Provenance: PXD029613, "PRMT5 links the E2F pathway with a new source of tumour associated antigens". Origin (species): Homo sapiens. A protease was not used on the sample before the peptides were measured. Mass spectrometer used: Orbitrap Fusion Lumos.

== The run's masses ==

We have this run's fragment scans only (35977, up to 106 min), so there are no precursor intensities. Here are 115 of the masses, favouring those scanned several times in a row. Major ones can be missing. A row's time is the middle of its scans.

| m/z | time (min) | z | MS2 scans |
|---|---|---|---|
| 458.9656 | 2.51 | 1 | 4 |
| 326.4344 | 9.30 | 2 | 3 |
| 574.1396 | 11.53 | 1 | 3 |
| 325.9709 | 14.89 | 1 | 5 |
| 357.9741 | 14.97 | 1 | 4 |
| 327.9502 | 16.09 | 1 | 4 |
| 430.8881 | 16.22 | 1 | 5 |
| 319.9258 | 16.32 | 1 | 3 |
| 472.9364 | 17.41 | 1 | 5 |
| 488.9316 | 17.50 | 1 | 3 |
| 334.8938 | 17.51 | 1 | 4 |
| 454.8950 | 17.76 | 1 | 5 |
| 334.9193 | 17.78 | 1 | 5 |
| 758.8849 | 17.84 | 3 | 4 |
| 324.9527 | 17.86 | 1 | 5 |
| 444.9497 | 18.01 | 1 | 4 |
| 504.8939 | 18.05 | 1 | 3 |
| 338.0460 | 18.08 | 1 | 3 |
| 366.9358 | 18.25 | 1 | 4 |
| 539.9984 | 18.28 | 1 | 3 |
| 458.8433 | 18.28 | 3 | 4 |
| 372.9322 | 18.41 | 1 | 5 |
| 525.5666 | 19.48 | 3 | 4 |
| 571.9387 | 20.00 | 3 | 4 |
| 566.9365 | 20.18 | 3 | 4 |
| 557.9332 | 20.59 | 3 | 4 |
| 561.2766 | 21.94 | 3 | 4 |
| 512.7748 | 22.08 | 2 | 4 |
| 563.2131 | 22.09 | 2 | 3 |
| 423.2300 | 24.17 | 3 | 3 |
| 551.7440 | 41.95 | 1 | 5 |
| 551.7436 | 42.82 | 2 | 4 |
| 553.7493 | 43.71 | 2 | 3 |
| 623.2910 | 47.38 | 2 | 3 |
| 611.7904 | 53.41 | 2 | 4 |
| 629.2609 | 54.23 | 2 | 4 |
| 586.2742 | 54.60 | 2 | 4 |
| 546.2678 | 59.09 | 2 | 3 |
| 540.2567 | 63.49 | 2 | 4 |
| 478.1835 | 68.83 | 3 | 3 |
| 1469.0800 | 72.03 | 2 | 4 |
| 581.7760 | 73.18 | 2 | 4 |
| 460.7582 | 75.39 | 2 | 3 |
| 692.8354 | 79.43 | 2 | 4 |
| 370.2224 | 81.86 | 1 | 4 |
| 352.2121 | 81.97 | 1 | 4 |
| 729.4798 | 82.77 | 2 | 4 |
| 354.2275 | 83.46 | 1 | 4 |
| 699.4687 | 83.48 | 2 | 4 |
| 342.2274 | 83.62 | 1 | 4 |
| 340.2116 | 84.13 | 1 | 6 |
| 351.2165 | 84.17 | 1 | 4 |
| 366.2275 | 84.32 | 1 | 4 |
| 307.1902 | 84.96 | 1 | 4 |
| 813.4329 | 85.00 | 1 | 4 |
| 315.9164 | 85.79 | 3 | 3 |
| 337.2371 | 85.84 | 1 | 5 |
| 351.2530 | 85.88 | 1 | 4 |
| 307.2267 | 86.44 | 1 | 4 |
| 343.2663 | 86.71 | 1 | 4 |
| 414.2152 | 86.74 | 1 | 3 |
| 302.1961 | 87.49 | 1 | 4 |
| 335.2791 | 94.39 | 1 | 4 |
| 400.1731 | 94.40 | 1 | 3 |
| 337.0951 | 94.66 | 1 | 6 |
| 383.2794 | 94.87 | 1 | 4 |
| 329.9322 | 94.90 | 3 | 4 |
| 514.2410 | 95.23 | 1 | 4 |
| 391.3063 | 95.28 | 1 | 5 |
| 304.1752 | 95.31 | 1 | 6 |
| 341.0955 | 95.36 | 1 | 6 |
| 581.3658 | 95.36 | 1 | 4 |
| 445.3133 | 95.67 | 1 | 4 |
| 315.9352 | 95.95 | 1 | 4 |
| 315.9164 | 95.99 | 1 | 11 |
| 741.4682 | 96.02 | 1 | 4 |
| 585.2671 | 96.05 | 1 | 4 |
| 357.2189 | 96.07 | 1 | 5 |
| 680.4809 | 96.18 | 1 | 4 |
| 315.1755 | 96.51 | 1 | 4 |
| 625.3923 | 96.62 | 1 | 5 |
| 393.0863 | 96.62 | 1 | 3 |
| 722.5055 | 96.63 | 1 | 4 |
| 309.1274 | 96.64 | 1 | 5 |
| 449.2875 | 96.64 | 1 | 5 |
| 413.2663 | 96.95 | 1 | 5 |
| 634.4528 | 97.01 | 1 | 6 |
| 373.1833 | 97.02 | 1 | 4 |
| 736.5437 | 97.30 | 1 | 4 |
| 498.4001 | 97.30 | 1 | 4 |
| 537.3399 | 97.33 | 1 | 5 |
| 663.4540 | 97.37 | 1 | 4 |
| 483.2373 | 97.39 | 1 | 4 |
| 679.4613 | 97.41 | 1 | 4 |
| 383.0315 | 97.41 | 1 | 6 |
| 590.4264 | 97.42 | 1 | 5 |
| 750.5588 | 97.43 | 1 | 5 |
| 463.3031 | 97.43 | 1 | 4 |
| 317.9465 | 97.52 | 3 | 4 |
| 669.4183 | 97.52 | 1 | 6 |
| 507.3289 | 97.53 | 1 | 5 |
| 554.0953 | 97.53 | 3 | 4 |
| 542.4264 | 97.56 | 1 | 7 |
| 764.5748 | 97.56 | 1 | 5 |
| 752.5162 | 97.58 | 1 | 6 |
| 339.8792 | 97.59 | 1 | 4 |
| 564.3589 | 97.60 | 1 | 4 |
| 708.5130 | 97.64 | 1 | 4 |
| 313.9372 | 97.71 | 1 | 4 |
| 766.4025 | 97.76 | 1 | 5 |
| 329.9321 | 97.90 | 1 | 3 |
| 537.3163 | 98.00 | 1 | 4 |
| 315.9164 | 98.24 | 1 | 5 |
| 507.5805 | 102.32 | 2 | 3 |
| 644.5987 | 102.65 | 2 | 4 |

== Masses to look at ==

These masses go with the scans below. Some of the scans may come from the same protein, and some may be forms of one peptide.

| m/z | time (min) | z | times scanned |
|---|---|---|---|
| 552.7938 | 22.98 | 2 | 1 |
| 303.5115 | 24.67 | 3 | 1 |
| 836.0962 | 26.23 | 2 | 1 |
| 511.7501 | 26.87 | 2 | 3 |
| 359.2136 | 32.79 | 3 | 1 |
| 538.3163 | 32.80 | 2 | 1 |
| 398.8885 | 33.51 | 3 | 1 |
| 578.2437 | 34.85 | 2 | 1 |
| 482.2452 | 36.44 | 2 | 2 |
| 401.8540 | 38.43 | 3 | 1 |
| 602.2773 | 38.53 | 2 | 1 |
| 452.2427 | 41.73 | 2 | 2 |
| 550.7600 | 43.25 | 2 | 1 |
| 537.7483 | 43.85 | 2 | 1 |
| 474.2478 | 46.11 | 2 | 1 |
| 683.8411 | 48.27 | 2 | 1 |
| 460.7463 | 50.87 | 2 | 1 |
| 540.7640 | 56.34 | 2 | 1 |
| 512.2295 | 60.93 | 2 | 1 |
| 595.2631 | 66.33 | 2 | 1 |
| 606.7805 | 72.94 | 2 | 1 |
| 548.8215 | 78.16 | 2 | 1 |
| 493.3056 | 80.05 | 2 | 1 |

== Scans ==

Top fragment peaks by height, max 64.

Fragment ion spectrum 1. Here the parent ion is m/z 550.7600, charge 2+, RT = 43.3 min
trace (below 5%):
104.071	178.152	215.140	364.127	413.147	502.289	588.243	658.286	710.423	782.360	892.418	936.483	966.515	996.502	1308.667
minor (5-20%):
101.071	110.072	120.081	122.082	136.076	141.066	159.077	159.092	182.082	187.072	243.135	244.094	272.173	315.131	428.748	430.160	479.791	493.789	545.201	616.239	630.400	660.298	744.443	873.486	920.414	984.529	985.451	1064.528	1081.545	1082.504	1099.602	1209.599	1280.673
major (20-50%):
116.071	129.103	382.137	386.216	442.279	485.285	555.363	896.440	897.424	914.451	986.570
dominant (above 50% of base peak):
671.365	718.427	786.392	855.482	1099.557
Peak annotations: 116.071: y1 +P, 272.173: y2 +R, 386.216: y3 +N, 485.285: y4 +V, 671.365: y5 +W, 786.392: y6 +D, 914.451: y7 +Q, 187.072: b2 +GE, 315.131: b3 +Q, 430.160: b4 +D, 616.239: b5 +W, 985.451: b8 +VNR, 896.440: y7-H2O, 897.424: y7-NH3, 159.077: a2, 588.243: a5, 244.094: internal QD, 101.071: immonium Q, 159.092: immonium W
Suggested sequence: GEQDWVNRP
Match probability: 0.99
Apparently also in the isolation window: DEHYIPRAV (2+), giving 382.137: b3, 442.279: y4, 545.201: b4, 555.363: y5, 658.286: b5, 718.427: y6, 855.482: y7, 984.529: y8

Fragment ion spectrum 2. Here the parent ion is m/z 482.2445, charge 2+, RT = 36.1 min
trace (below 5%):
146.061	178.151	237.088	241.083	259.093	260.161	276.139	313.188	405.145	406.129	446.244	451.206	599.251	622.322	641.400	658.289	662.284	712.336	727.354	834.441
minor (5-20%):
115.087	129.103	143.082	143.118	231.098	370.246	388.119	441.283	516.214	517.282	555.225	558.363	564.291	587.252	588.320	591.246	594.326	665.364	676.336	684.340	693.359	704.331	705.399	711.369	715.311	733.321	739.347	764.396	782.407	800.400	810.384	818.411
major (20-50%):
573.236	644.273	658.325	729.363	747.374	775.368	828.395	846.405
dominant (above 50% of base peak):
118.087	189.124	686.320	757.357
Peak annotations: 118.087: y1 +V, 189.124: y2 +A, 260.161: y3 +A, 558.363: y6 +KGI, 705.399: y7 +M(ox), 834.441: y8 +E, 259.093: b2 +EE, 406.129: b3 +M(ox), 591.246: b5 +KG, 704.331: b6 +I, 775.368: b7 +A, 846.405: b8 +A, 641.400: y7-CH4SO, 241.083: b2-H2O, 388.119: b3-H2O, 516.214: b4-H2O, 573.236: b5-H2O, 686.320: b6-H2O, 711.369: b7-CH4SO, 757.357: b7-H2O, 782.407: b8-CH4SO, 828.395: b8-H2O, 231.098: a2, 676.336: a6, 747.374: a7, 818.411: a8, 115.087: internal AA-CO, 143.082: internal AA, 276.139: internal M(ox)K, 313.188: internal GIAA, 370.246: internal KGIA, 446.244: internal M(ox)KGI
Suggested sequence: EEM(ox)KGIAAV
Match probability: 0.99

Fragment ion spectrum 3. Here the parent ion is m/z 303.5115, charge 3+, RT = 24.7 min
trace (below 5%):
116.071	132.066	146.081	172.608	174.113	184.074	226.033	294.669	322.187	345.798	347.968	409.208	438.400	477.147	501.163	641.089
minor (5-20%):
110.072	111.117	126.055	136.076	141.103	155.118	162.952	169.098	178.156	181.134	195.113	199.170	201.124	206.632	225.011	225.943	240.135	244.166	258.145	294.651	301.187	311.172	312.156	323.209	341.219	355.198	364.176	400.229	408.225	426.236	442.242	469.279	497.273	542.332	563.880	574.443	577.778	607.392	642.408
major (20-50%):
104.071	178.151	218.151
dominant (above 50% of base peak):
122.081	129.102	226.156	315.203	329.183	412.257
Peak annotations: 218.151: y2 +KA, 315.203: y3 +P, 412.257: y4 +P, 206.632: y4^2, 258.145: b2 +KE, 329.183: b3 +A, 426.236: b4 +P, 497.273: b5 +A, 201.124: y2-NH3, 240.135: b2-H2O, 311.172: b3-H2O, 312.156: b3-NH3, 408.225: b4-H2O, 409.208: b4-NH3, 301.187: a3, 469.279: a5, 141.103: internal AP-CO, 169.098: internal AP, 195.113: internal PP, 226.156: internal PK, 323.209: internal PPK
Suggested sequence: KEAPAPPKA
Match probability: 0.99

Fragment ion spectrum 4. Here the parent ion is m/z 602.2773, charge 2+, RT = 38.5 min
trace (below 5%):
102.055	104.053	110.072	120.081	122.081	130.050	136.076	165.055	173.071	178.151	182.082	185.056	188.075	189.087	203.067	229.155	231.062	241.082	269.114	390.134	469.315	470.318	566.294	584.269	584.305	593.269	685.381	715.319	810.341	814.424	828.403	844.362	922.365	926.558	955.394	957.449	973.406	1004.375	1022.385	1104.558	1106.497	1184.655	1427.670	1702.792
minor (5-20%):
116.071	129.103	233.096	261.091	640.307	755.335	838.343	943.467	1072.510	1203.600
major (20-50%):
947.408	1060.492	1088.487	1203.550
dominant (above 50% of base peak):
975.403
Peak annotations: 116.071: y1 +P, 229.155: y2 +I, 685.381: y5 +YRH, 814.424: y6 +E, 943.467: y7 +E, 1072.510: y8 +E, 261.091: b2 +ME, 390.134: b3 +E, 838.343: b6 +EYR, 975.403: b7 +H, 1088.487: b8 +I, 233.096: a2, 947.408: a7, 1060.492: a8, 593.269: precursor-H2O^2, 1203.550: precursor, 102.055: immonium E, 104.053: immonium M, 110.072: immonium H, 136.076: immonium Y
Suggested sequence: MEEEYRHIP
Match probability: 0.99

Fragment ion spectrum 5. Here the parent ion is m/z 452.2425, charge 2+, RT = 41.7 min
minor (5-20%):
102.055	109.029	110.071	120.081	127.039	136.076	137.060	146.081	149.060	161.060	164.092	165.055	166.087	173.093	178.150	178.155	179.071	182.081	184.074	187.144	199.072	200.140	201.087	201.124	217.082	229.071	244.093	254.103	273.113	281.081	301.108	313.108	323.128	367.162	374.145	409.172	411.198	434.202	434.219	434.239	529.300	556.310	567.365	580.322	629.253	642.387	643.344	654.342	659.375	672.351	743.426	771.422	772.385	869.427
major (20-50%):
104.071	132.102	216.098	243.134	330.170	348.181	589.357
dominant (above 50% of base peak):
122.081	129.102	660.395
Peak annotations: 132.102: y1 +L, 348.181: y3 +SE, 589.357: y5 +KL, 660.395: y6 +A, 244.093: b2 +NE, 556.310: b5 +AKL, 643.344: b6 +S, 772.385: b7 +E, 243.134: y2-H2O, 330.170: y3-H2O, 642.387: y6-H2O, 771.422: y7-H2O, 216.098: a2, 102.055: immonium E
Suggested sequence: NEAKLSEL
Match probability: 0.98

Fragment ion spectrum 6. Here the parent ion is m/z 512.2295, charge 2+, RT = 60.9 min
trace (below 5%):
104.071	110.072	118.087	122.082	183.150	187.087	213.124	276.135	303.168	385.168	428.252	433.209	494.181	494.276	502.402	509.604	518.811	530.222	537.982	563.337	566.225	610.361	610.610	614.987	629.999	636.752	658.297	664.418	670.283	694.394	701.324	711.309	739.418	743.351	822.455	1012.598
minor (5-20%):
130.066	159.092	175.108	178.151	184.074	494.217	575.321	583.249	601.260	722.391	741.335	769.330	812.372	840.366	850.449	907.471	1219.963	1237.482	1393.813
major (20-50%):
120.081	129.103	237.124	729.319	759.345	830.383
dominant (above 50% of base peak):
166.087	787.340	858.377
Peak annotations: 166.087: y1 +F, 237.124: y2 +A, 530.222: b4, 601.260: b5 +A, 787.340: b6 +W, 858.377: b7 +A, 583.249: b5-H2O, 769.330: b6-H2O, 385.168: b6-H2O^2, 840.366: b7-H2O, 759.345: a6, 830.383: a7, 120.081: immonium F, 159.092: immonium W
Suggested sequence: EERDAWAF
Match probability: 0.99
Apparently also in the isolation window: KVAEFFQGV (2+), giving 118.087: y1, 175.108: y2, 303.168: y3, 428.252: b4, 575.321: b5, 722.391: b6, 850.449: b7, 907.471: b8

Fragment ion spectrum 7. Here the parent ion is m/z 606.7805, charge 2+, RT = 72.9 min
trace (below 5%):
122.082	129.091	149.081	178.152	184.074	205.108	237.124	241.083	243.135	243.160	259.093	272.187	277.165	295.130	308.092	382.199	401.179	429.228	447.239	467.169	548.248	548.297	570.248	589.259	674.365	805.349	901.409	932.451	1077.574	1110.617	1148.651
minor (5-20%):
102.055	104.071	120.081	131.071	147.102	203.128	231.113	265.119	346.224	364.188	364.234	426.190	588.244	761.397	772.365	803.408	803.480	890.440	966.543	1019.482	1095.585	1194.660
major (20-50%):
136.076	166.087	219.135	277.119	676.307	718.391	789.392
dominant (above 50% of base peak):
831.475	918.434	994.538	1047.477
Peak annotations: 166.087: y1 +F, 295.130: y2 +E, 401.179: b3 +DER, 548.248: b4 +F, 676.307: b5 +Q, 789.392: b6 +L, 918.434: b7 +E, 1047.477: b8 +E, 277.119: y2-H2O, 772.365: b6-NH3, 901.409: b7-NH3, 761.397: a6, 890.440: a7, 1019.482: a8, 102.055: immonium E, 120.081: immonium F
Suggested sequence: DERFQLEEF
Match probability: 0.99

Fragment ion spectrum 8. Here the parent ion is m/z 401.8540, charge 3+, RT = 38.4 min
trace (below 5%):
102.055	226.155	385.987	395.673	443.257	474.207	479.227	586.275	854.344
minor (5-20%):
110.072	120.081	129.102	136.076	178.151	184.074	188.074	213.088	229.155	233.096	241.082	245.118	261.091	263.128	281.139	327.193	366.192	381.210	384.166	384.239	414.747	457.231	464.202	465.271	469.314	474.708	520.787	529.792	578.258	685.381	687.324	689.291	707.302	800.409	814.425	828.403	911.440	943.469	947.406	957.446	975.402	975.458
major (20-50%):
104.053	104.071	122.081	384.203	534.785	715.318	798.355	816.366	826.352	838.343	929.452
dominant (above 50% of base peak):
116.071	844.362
The same neutral mass as scan 4, at another charge and at about the same time. Shared peaks include scan 4's b2, b6, b7, y1, y2, y5, y6 and y7.
Peak annotations: 116.071: y1 +P, 229.155: y2 +I, 685.381: y5 +YRH, 814.425: y6 +E, 943.469: y7 +E, 261.091: b2 +ME, 838.343: b6, 975.402: b7 +H, 233.096: a2, 947.406: a7, 457.231: internal YRH, 578.258: internal EEYR, 586.275: internal EYRH, 102.055: immonium E, 104.053: immonium M, 110.072: immonium H, 136.076: immonium Y
Suggested sequence: MEEEYRHIP
Match probability: 0.99

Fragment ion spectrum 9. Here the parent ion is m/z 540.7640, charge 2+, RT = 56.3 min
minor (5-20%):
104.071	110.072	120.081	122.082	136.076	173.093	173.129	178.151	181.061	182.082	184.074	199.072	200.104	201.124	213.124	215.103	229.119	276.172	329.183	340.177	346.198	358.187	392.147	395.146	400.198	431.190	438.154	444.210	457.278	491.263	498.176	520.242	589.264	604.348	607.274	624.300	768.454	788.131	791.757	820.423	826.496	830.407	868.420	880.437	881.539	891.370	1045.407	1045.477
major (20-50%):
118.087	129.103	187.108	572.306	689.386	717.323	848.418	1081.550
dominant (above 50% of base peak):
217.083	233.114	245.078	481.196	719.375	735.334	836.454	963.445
Peak annotations: 118.087: y1 +V, 233.114: y2 +D, 346.198: y3 +I, 689.386: y6 +KSQ, 836.454: y7 +F, 245.078: b2 +DE, 392.147: b3 +F, 520.242: b4 +K, 607.274: b5 +S, 735.334: b6 +Q, 848.418: b7 +I, 963.445: b8 +D, 215.103: y2-H2O, 589.264: b5-H2O, 717.323: b6-H2O, 830.407: b7-H2O, 217.083: a2, 820.423: a7, 201.124: internal ID-CO, 229.119: internal ID, 276.172: internal FK, 329.183: internal SQI, 444.210: internal SQID, 457.278: internal KSQI, 491.263: internal FKSQ, 120.081: immonium F
Suggested sequence: DEFKSQIDV
Match probability: 0.99

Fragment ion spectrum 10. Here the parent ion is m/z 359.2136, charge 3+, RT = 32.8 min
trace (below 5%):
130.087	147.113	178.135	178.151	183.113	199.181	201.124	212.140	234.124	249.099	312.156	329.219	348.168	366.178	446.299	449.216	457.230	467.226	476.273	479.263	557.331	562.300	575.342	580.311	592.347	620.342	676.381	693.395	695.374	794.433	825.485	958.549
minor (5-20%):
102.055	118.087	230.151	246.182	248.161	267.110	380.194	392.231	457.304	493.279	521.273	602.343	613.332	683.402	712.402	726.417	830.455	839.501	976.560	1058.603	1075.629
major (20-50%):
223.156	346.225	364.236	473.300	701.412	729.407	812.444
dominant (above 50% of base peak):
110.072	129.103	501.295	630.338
Peak annotations: 118.087: y1 +V, 246.182: y2 +K, 446.299: y4 +VT, 575.342: y5 +E, 712.402: y6 +H, 825.485: y7 +I, 364.236: b3 +HLI, 501.295: b4 +H, 630.338: b5 +E, 729.407: b6 +V, 830.455: b7 +T, 958.549: b8 +K, 329.219: y3-H2O, 557.331: y5-H2O, 695.374: y6-NH3, 346.225: b3-H2O, 812.444: b7-H2O, 223.156: a2, 473.300: a4, 602.343: a5, 701.412: a6, 1075.629: precursor, 183.113: internal VT-H2O, 201.124: internal VT, 212.140: internal TK-H2O, 230.151: internal TK, 249.099: internal HE-H2O, 267.110: internal HE, 348.168: internal HEV-H2O, 366.178: internal HEV, 380.194: internal IHE, 467.226: internal HEVT, 479.263: internal IHEV, 493.279: internal LIHE, 102.055: immonium E, 110.072: immonium H
Suggested sequence: HLIHEVTKV
Match probability: 0.99

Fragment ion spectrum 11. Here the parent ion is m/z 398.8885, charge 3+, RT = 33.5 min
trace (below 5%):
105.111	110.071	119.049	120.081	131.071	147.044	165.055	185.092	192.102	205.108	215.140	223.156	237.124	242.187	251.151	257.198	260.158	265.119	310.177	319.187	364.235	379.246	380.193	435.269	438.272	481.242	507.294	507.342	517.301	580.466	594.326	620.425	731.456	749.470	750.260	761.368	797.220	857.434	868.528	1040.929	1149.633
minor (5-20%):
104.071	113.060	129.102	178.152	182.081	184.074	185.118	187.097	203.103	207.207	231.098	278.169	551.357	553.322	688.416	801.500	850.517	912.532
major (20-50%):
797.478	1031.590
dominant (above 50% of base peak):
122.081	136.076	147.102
Peak annotations: 182.081: y1 +Y, 310.177: y2 +K, 438.272: y3 +K, 551.357: y4 +L, 688.416: y5 +H, 801.500: y6 +I, 1031.590: y8 +TE, 265.119: b2 +YT, 507.294: b8^2, 912.532: y7-H2O, 237.124: a2, 364.235: internal IHL, 379.246: internal HLK, 380.193: internal EIH, 481.242: internal TEIH, 507.342: internal HLKK, 110.071: immonium H, 136.076: immonium Y
Suggested sequence: YTEIHLKKY
Match probability: 0.99

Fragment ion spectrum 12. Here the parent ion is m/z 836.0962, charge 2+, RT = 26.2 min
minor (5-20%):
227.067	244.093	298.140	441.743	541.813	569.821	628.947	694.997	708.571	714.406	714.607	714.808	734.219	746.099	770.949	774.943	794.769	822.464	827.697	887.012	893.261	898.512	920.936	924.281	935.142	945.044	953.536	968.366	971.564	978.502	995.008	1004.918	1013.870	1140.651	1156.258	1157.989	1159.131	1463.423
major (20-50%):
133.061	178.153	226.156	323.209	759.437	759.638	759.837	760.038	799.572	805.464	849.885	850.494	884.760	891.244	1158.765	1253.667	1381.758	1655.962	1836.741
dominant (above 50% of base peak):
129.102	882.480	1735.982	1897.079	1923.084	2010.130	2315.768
Peak annotations: -
Suggested sequence: no confident match

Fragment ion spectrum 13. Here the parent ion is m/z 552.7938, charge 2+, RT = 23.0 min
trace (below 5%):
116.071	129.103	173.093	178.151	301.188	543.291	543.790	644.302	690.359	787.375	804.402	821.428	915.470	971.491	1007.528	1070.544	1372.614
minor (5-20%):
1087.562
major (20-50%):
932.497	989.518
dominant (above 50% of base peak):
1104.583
Peak annotations: 116.071: y1 +P, 173.093: y2 +G, 301.188: y3 +K, 543.291: b4, 690.359: b5 +F, 804.402: b6 +N, 932.497: b7 +K, 989.518: b8 +G, 787.375: b6-NH3, 915.470: b7-NH3, 543.790: precursor-H2O^2, 1104.583: precursor
Suggested sequence: REKEFNKGP
Match probability: 0.99

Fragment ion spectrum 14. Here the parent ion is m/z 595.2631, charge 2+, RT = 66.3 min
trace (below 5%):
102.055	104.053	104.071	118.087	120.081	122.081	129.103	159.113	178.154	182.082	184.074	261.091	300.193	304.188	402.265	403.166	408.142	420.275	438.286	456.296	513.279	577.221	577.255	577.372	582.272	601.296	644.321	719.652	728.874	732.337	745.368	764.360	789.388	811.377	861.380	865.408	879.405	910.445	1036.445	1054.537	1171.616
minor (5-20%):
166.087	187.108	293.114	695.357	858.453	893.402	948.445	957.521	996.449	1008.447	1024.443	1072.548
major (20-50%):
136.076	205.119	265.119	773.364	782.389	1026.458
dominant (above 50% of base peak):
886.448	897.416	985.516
Peak annotations: 166.087: y1 +F, 582.272: y4 +REM, 695.357: y5 +L, 782.389: y6 +S, 897.416: y7 +D, 1026.458: y8 +E, 293.114: b2 +YE, 408.142: b3 +D, 764.360: b6 +SLR, 893.402: b7 +E, 1024.443: b8 +M, 879.405: y7-H2O, 1008.447: y8-H2O, 265.119: a2, 865.408: a7, 996.449: a8, 261.091: internal EM, 102.055: immonium E, 104.053: immonium M, 120.081: immonium F, 136.076: immonium Y
Suggested sequence: YEDSLREMF
Match probability: 0.99

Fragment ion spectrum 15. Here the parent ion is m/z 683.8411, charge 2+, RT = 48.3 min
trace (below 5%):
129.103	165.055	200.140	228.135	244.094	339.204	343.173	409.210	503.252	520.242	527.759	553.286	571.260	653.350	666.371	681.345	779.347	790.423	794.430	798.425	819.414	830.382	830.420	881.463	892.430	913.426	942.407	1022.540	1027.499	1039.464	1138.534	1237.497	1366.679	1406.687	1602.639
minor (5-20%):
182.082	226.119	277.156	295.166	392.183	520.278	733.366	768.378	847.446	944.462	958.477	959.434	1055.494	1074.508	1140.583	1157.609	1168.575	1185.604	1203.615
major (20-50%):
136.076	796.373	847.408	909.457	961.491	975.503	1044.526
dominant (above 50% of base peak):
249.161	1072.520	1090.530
Peak annotations: 182.082: y1 +Y, 295.166: y2 +L, 520.278: y4 +PQ, 790.423: y6 +RN, 847.446: y7 +G, 975.503: y8 +Q, 1090.530: y9 +D, 1203.615: y10 +I, 277.156: b2 +YI, 392.183: b3 +D, 520.242: b4 +Q, 733.366: b6 +GR, 847.408: b7 +N, 944.462: b8 +P, 1072.520: b9 +Q, 1185.604: b10 +L, 503.252: y4-NH3, 830.420: y7-NH3, 958.477: y8-NH3, 830.382: b7-NH3, 1055.494: b9-NH3, 527.759: b9-H2O^2, 1168.575: b10-NH3, 249.161: a2, 819.414: a7, 1044.526: a9, 1157.609: a10, 1366.679: precursor, 226.119: internal PQ, 244.094: internal DQ, 339.204: internal PQL, 136.076: immonium Y
Suggested sequence: YIDQGRNPQLY
Match probability: 0.99

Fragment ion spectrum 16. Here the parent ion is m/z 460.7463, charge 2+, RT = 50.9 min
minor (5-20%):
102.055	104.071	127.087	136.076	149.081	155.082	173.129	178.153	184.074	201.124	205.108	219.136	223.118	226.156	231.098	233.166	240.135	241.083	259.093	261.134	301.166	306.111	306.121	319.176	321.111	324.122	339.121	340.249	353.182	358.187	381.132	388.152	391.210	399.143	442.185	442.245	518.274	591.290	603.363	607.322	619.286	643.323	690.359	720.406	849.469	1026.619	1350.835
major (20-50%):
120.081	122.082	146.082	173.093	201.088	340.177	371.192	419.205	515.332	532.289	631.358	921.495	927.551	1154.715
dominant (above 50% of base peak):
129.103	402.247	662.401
Peak annotations: 402.247: y4, 515.332: y5 +L, 662.401: y6 +F, 259.093: b2 +EE, 241.083: b2-H2O, 388.152: b3-H2O, 102.055: a1, 231.098: a2, 120.081: immonium F
Suggested sequence: EEFLGRVA
Match probability: 0.85

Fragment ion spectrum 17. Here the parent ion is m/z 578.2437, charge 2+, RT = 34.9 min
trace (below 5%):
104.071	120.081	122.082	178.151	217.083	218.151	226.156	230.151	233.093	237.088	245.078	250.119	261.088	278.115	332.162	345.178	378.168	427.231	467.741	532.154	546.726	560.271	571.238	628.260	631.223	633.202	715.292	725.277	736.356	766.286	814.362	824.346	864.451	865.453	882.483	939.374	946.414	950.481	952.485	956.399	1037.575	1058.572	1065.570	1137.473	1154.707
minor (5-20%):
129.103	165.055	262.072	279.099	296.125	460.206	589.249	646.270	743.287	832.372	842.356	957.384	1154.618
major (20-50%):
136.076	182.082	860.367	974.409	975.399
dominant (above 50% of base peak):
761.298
Peak annotations: 182.082: y1 +Y, 296.125: y2 +N, 230.151: b2 +KT, 345.178: b3 +D, 460.206: b4 +D, 589.249: b5 +E, 646.270: b6 +G, 761.298: b7 +D, 860.367: b8 +V, 974.409: b9 +N, 278.115: y2-H2O, 279.099: y2-NH3, 378.168: y3-NH3, 571.238: b5-H2O, 628.260: b6-H2O, 743.287: b7-H2O, 842.356: b8-H2O, 956.399: b9-H2O, 957.384: b9-NH3, 832.372: a8, 946.414: a9, 217.083: internal TD, 245.078: internal DE, 136.076: immonium Y
Suggested sequence: KTDDEGDVNY
Match probability: 0.99

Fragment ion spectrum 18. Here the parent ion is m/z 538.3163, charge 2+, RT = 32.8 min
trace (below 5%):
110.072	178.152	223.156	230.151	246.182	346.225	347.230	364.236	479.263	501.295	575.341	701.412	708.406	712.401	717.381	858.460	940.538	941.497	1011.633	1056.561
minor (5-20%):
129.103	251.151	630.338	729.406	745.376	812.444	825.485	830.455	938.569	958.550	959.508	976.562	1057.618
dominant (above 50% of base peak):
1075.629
Same neutral mass as scan 10, in a different charge state and at about the same time. Shared peaks include that scan's b5, b6, b7, b8, y2, y5, y6 and y7.
Peak annotations: 246.182: y2 +KV, 347.230: y3 +T, 575.341: y5 +EV, 712.401: y6 +H, 825.485: y7 +I, 938.569: y8 +L, 251.151: b2 +HL, 364.236: b3 +I, 501.295: b4 +H, 630.338: b5 +E, 729.406: b6 +V, 830.455: b7 +T, 958.550: b8 +K, 346.225: b3-H2O, 812.444: b7-H2O, 940.538: b8-H2O, 223.156: a2, 701.412: a6, 1075.629: precursor, 479.263: internal IHEV, 110.072: immonium H
Suggested sequence: HLIHEVTKV
Match probability: 0.99

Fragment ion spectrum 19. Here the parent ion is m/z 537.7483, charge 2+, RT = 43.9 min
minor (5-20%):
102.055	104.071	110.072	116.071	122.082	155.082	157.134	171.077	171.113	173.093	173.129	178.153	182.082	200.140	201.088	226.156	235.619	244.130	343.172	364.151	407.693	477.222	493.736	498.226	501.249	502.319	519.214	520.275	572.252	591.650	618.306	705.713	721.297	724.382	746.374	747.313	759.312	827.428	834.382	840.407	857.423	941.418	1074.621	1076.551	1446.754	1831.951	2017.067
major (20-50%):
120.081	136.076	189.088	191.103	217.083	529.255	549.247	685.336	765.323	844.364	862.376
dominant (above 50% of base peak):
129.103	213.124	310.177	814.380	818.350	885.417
Peak annotations: 116.071: y1 +P, 213.124: y2 +P, 310.177: y3 +P, 217.083: b2 +SE, 364.151: b3 +F, 765.323: b6 +YHT, 862.376: b7 +P, 840.407: y7-H2O, 747.313: b6-H2O, 844.364: b7-H2O, 941.418: b8-H2O, 189.088: a2, 834.382: a7, 549.247: internal FYHT, 102.055: immonium E, 110.072: immonium H, 120.081: immonium F, 136.076: immonium Y
Suggested sequence: SEFYHTPPP
Match probability: 0.99

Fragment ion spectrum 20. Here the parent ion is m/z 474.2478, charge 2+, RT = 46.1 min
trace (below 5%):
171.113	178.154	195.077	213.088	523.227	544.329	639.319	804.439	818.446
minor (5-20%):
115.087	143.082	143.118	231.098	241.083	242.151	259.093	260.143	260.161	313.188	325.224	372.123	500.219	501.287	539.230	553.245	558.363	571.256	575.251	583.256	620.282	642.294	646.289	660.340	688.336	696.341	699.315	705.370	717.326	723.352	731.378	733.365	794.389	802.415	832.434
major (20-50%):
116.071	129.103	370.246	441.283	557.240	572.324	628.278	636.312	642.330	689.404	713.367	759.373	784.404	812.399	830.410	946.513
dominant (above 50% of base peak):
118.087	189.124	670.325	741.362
Compared with scan 2, this peptide measures about 15.99 Da lighter. The peaks in common include scan 2's b2, y1, y2, y3 and y6. Shifted by that mass: that scan's b5 to 575.251, b6 to 688.336, b7 to 759.373, b8 to 830.410, y7 to 689.404.
Peak annotations: 118.087: y1 +V, 189.124: y2 +A, 260.161: y3 +A, 558.363: y6 +KGI, 689.404: y7 +M, 818.446: y8 +E, 259.093: b2 +EE, 575.251: b5 +MKG, 688.336: b6 +I, 759.373: b7 +A, 830.410: b8 +A, 171.113: y2-H2O, 242.151: y3-H2O, 241.083: b2-H2O, 372.123: b3-H2O, 500.219: b4-H2O, 557.240: b5-H2O, 670.325: b6-H2O, 741.362: b7-H2O, 812.399: b8-H2O, 231.098: a2, 660.340: a6, 731.378: a7, 802.415: a8, 115.087: internal AA-CO, 143.082: internal AA, 260.143: internal MK, 313.188: internal GIAA, 370.246: internal KGIA
Suggested sequence: EEMKGIAAV
Match probability: 0.99
Apparently also in the isolation window: AEHQGLPVP (2+), giving 116.071: y1, 523.227: b5, 636.312: b6, 733.365: b7, 832.434: b8

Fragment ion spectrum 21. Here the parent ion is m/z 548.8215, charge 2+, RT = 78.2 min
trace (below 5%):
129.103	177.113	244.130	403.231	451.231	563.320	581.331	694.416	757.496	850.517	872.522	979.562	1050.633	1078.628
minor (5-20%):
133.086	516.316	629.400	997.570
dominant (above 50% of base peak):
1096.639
Peak annotations: 403.231: y3 +REV, 516.316: y4 +I, 629.400: y5 +L, 757.496: y6 +K, 872.522: y7 +D, 581.331: b5, 694.416: b6 +I, 850.517: b7 +R, 979.562: b8 +E, 563.320: b5-H2O, 1096.639: precursor
Suggested sequence: (pyro)-QLDKLIREV
Match probability: 0.99

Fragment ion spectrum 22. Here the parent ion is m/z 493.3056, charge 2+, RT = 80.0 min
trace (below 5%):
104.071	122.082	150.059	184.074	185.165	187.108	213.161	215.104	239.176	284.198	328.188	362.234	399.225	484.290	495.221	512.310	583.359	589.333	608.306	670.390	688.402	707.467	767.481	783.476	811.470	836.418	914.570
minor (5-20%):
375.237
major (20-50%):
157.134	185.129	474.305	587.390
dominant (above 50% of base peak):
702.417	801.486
Peak annotations: 375.237: y3 +RSL, 474.305: y4 +V, 587.390: y5 +I, 702.417: y6 +D, 801.486: y7 +V, 914.570: y8 +L, 185.129: b2 +AL, 284.198: b3 +V, 399.225: b4 +D, 512.310: b5 +I, 767.481: b7 +VR, 783.476: y7-H2O, 157.134: a2, 185.165: internal LV-CO, 187.108: internal VD-CO, 213.161: internal LV, 215.104: internal VD, 328.188: internal LVD, 484.290: internal DIVR
Suggested sequence: ALVDIVRSL
Match probability: 0.99

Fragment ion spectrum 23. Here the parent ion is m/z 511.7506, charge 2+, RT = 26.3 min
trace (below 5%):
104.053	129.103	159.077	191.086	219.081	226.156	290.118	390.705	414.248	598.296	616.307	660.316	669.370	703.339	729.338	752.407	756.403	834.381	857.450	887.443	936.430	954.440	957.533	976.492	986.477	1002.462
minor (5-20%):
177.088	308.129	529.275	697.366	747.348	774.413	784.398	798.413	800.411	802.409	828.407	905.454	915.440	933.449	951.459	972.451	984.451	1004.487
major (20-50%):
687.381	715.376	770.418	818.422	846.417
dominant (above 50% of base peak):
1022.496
Peak annotations: 177.088: y2 +SA, 308.129: y3 +M, 414.248: b3 +REK, 529.275: b4 +D, 616.307: b5 +S, 715.376: b6 +V, 846.417: b7 +M, 933.449: b8 +S, 159.077: y2-H2O, 290.118: y3-H2O, 598.296: b5-H2O, 697.366: b6-H2O, 828.407: b7-H2O, 915.440: b8-H2O, 687.381: a6, 818.422: a7, 905.454: a8, 1022.496: precursor, 104.053: immonium M
Suggested sequence: REKDSVMSA
Match probability: 0.99

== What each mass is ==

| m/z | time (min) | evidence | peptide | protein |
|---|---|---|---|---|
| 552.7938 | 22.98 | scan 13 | REKEFNKGP | DDB1 |
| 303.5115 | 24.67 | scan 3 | KEAPAPPKA | RPL23A |
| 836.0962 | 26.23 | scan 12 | unknown | - |
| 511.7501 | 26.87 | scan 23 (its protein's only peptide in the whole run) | REKDSVMSA | MRPL10 (rests on one peptide) |
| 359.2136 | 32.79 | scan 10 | HLIHEVTKV | GANAB |
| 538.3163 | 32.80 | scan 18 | HLIHEVTKV | GANAB |
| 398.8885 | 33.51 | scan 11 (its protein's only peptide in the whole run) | YTEIHLKKY | NMI (rests on one peptide) |
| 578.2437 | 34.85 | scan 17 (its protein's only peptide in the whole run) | KTDDEGDVNY | ODAD2 (rests on one peptide) |
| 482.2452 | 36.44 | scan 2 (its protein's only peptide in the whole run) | EEM(ox)KGIAAV | ASAH1 (rests on one peptide) |
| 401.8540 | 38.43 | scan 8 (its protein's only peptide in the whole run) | MEEEYRHIP | FUT2 (rests on one peptide) |
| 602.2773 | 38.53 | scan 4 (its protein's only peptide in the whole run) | MEEEYRHIP | FUT2 (rests on one peptide) |
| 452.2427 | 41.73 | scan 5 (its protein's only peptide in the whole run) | NEAKLSEL | BIN3 (rests on one peptide) |
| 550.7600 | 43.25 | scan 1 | GEQDWVNRP | IRF2BP2 |
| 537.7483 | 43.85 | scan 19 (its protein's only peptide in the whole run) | SEFYHTPPP | SPRYD7 (rests on one peptide) |
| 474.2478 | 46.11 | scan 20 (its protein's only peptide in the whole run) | EEMKGIAAV | ASAH1 (rests on one peptide) |
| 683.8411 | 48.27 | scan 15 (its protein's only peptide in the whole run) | YIDQGRNPQLY | MED10 (rests on one peptide) |
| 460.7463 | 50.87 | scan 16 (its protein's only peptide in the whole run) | EEFLGRVA | RNF141 (rests on one peptide) |
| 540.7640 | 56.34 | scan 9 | DEFKSQIDV | UPF1 |
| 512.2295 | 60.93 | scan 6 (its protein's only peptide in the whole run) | EERDAWAF | PLEK2 (rests on one peptide) |
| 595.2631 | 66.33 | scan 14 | YEDSLREMF | SIN3A |
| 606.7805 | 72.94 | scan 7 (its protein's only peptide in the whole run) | DERFQLEEF | CADM4 (rests on one peptide) |
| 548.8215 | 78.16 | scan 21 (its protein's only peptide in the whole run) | (pyro)-QLDKLIREV | SLC30A6 (rests on one peptide) |
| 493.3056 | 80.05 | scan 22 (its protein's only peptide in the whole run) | ALVDIVRSL | FADS3 (rests on one peptide) |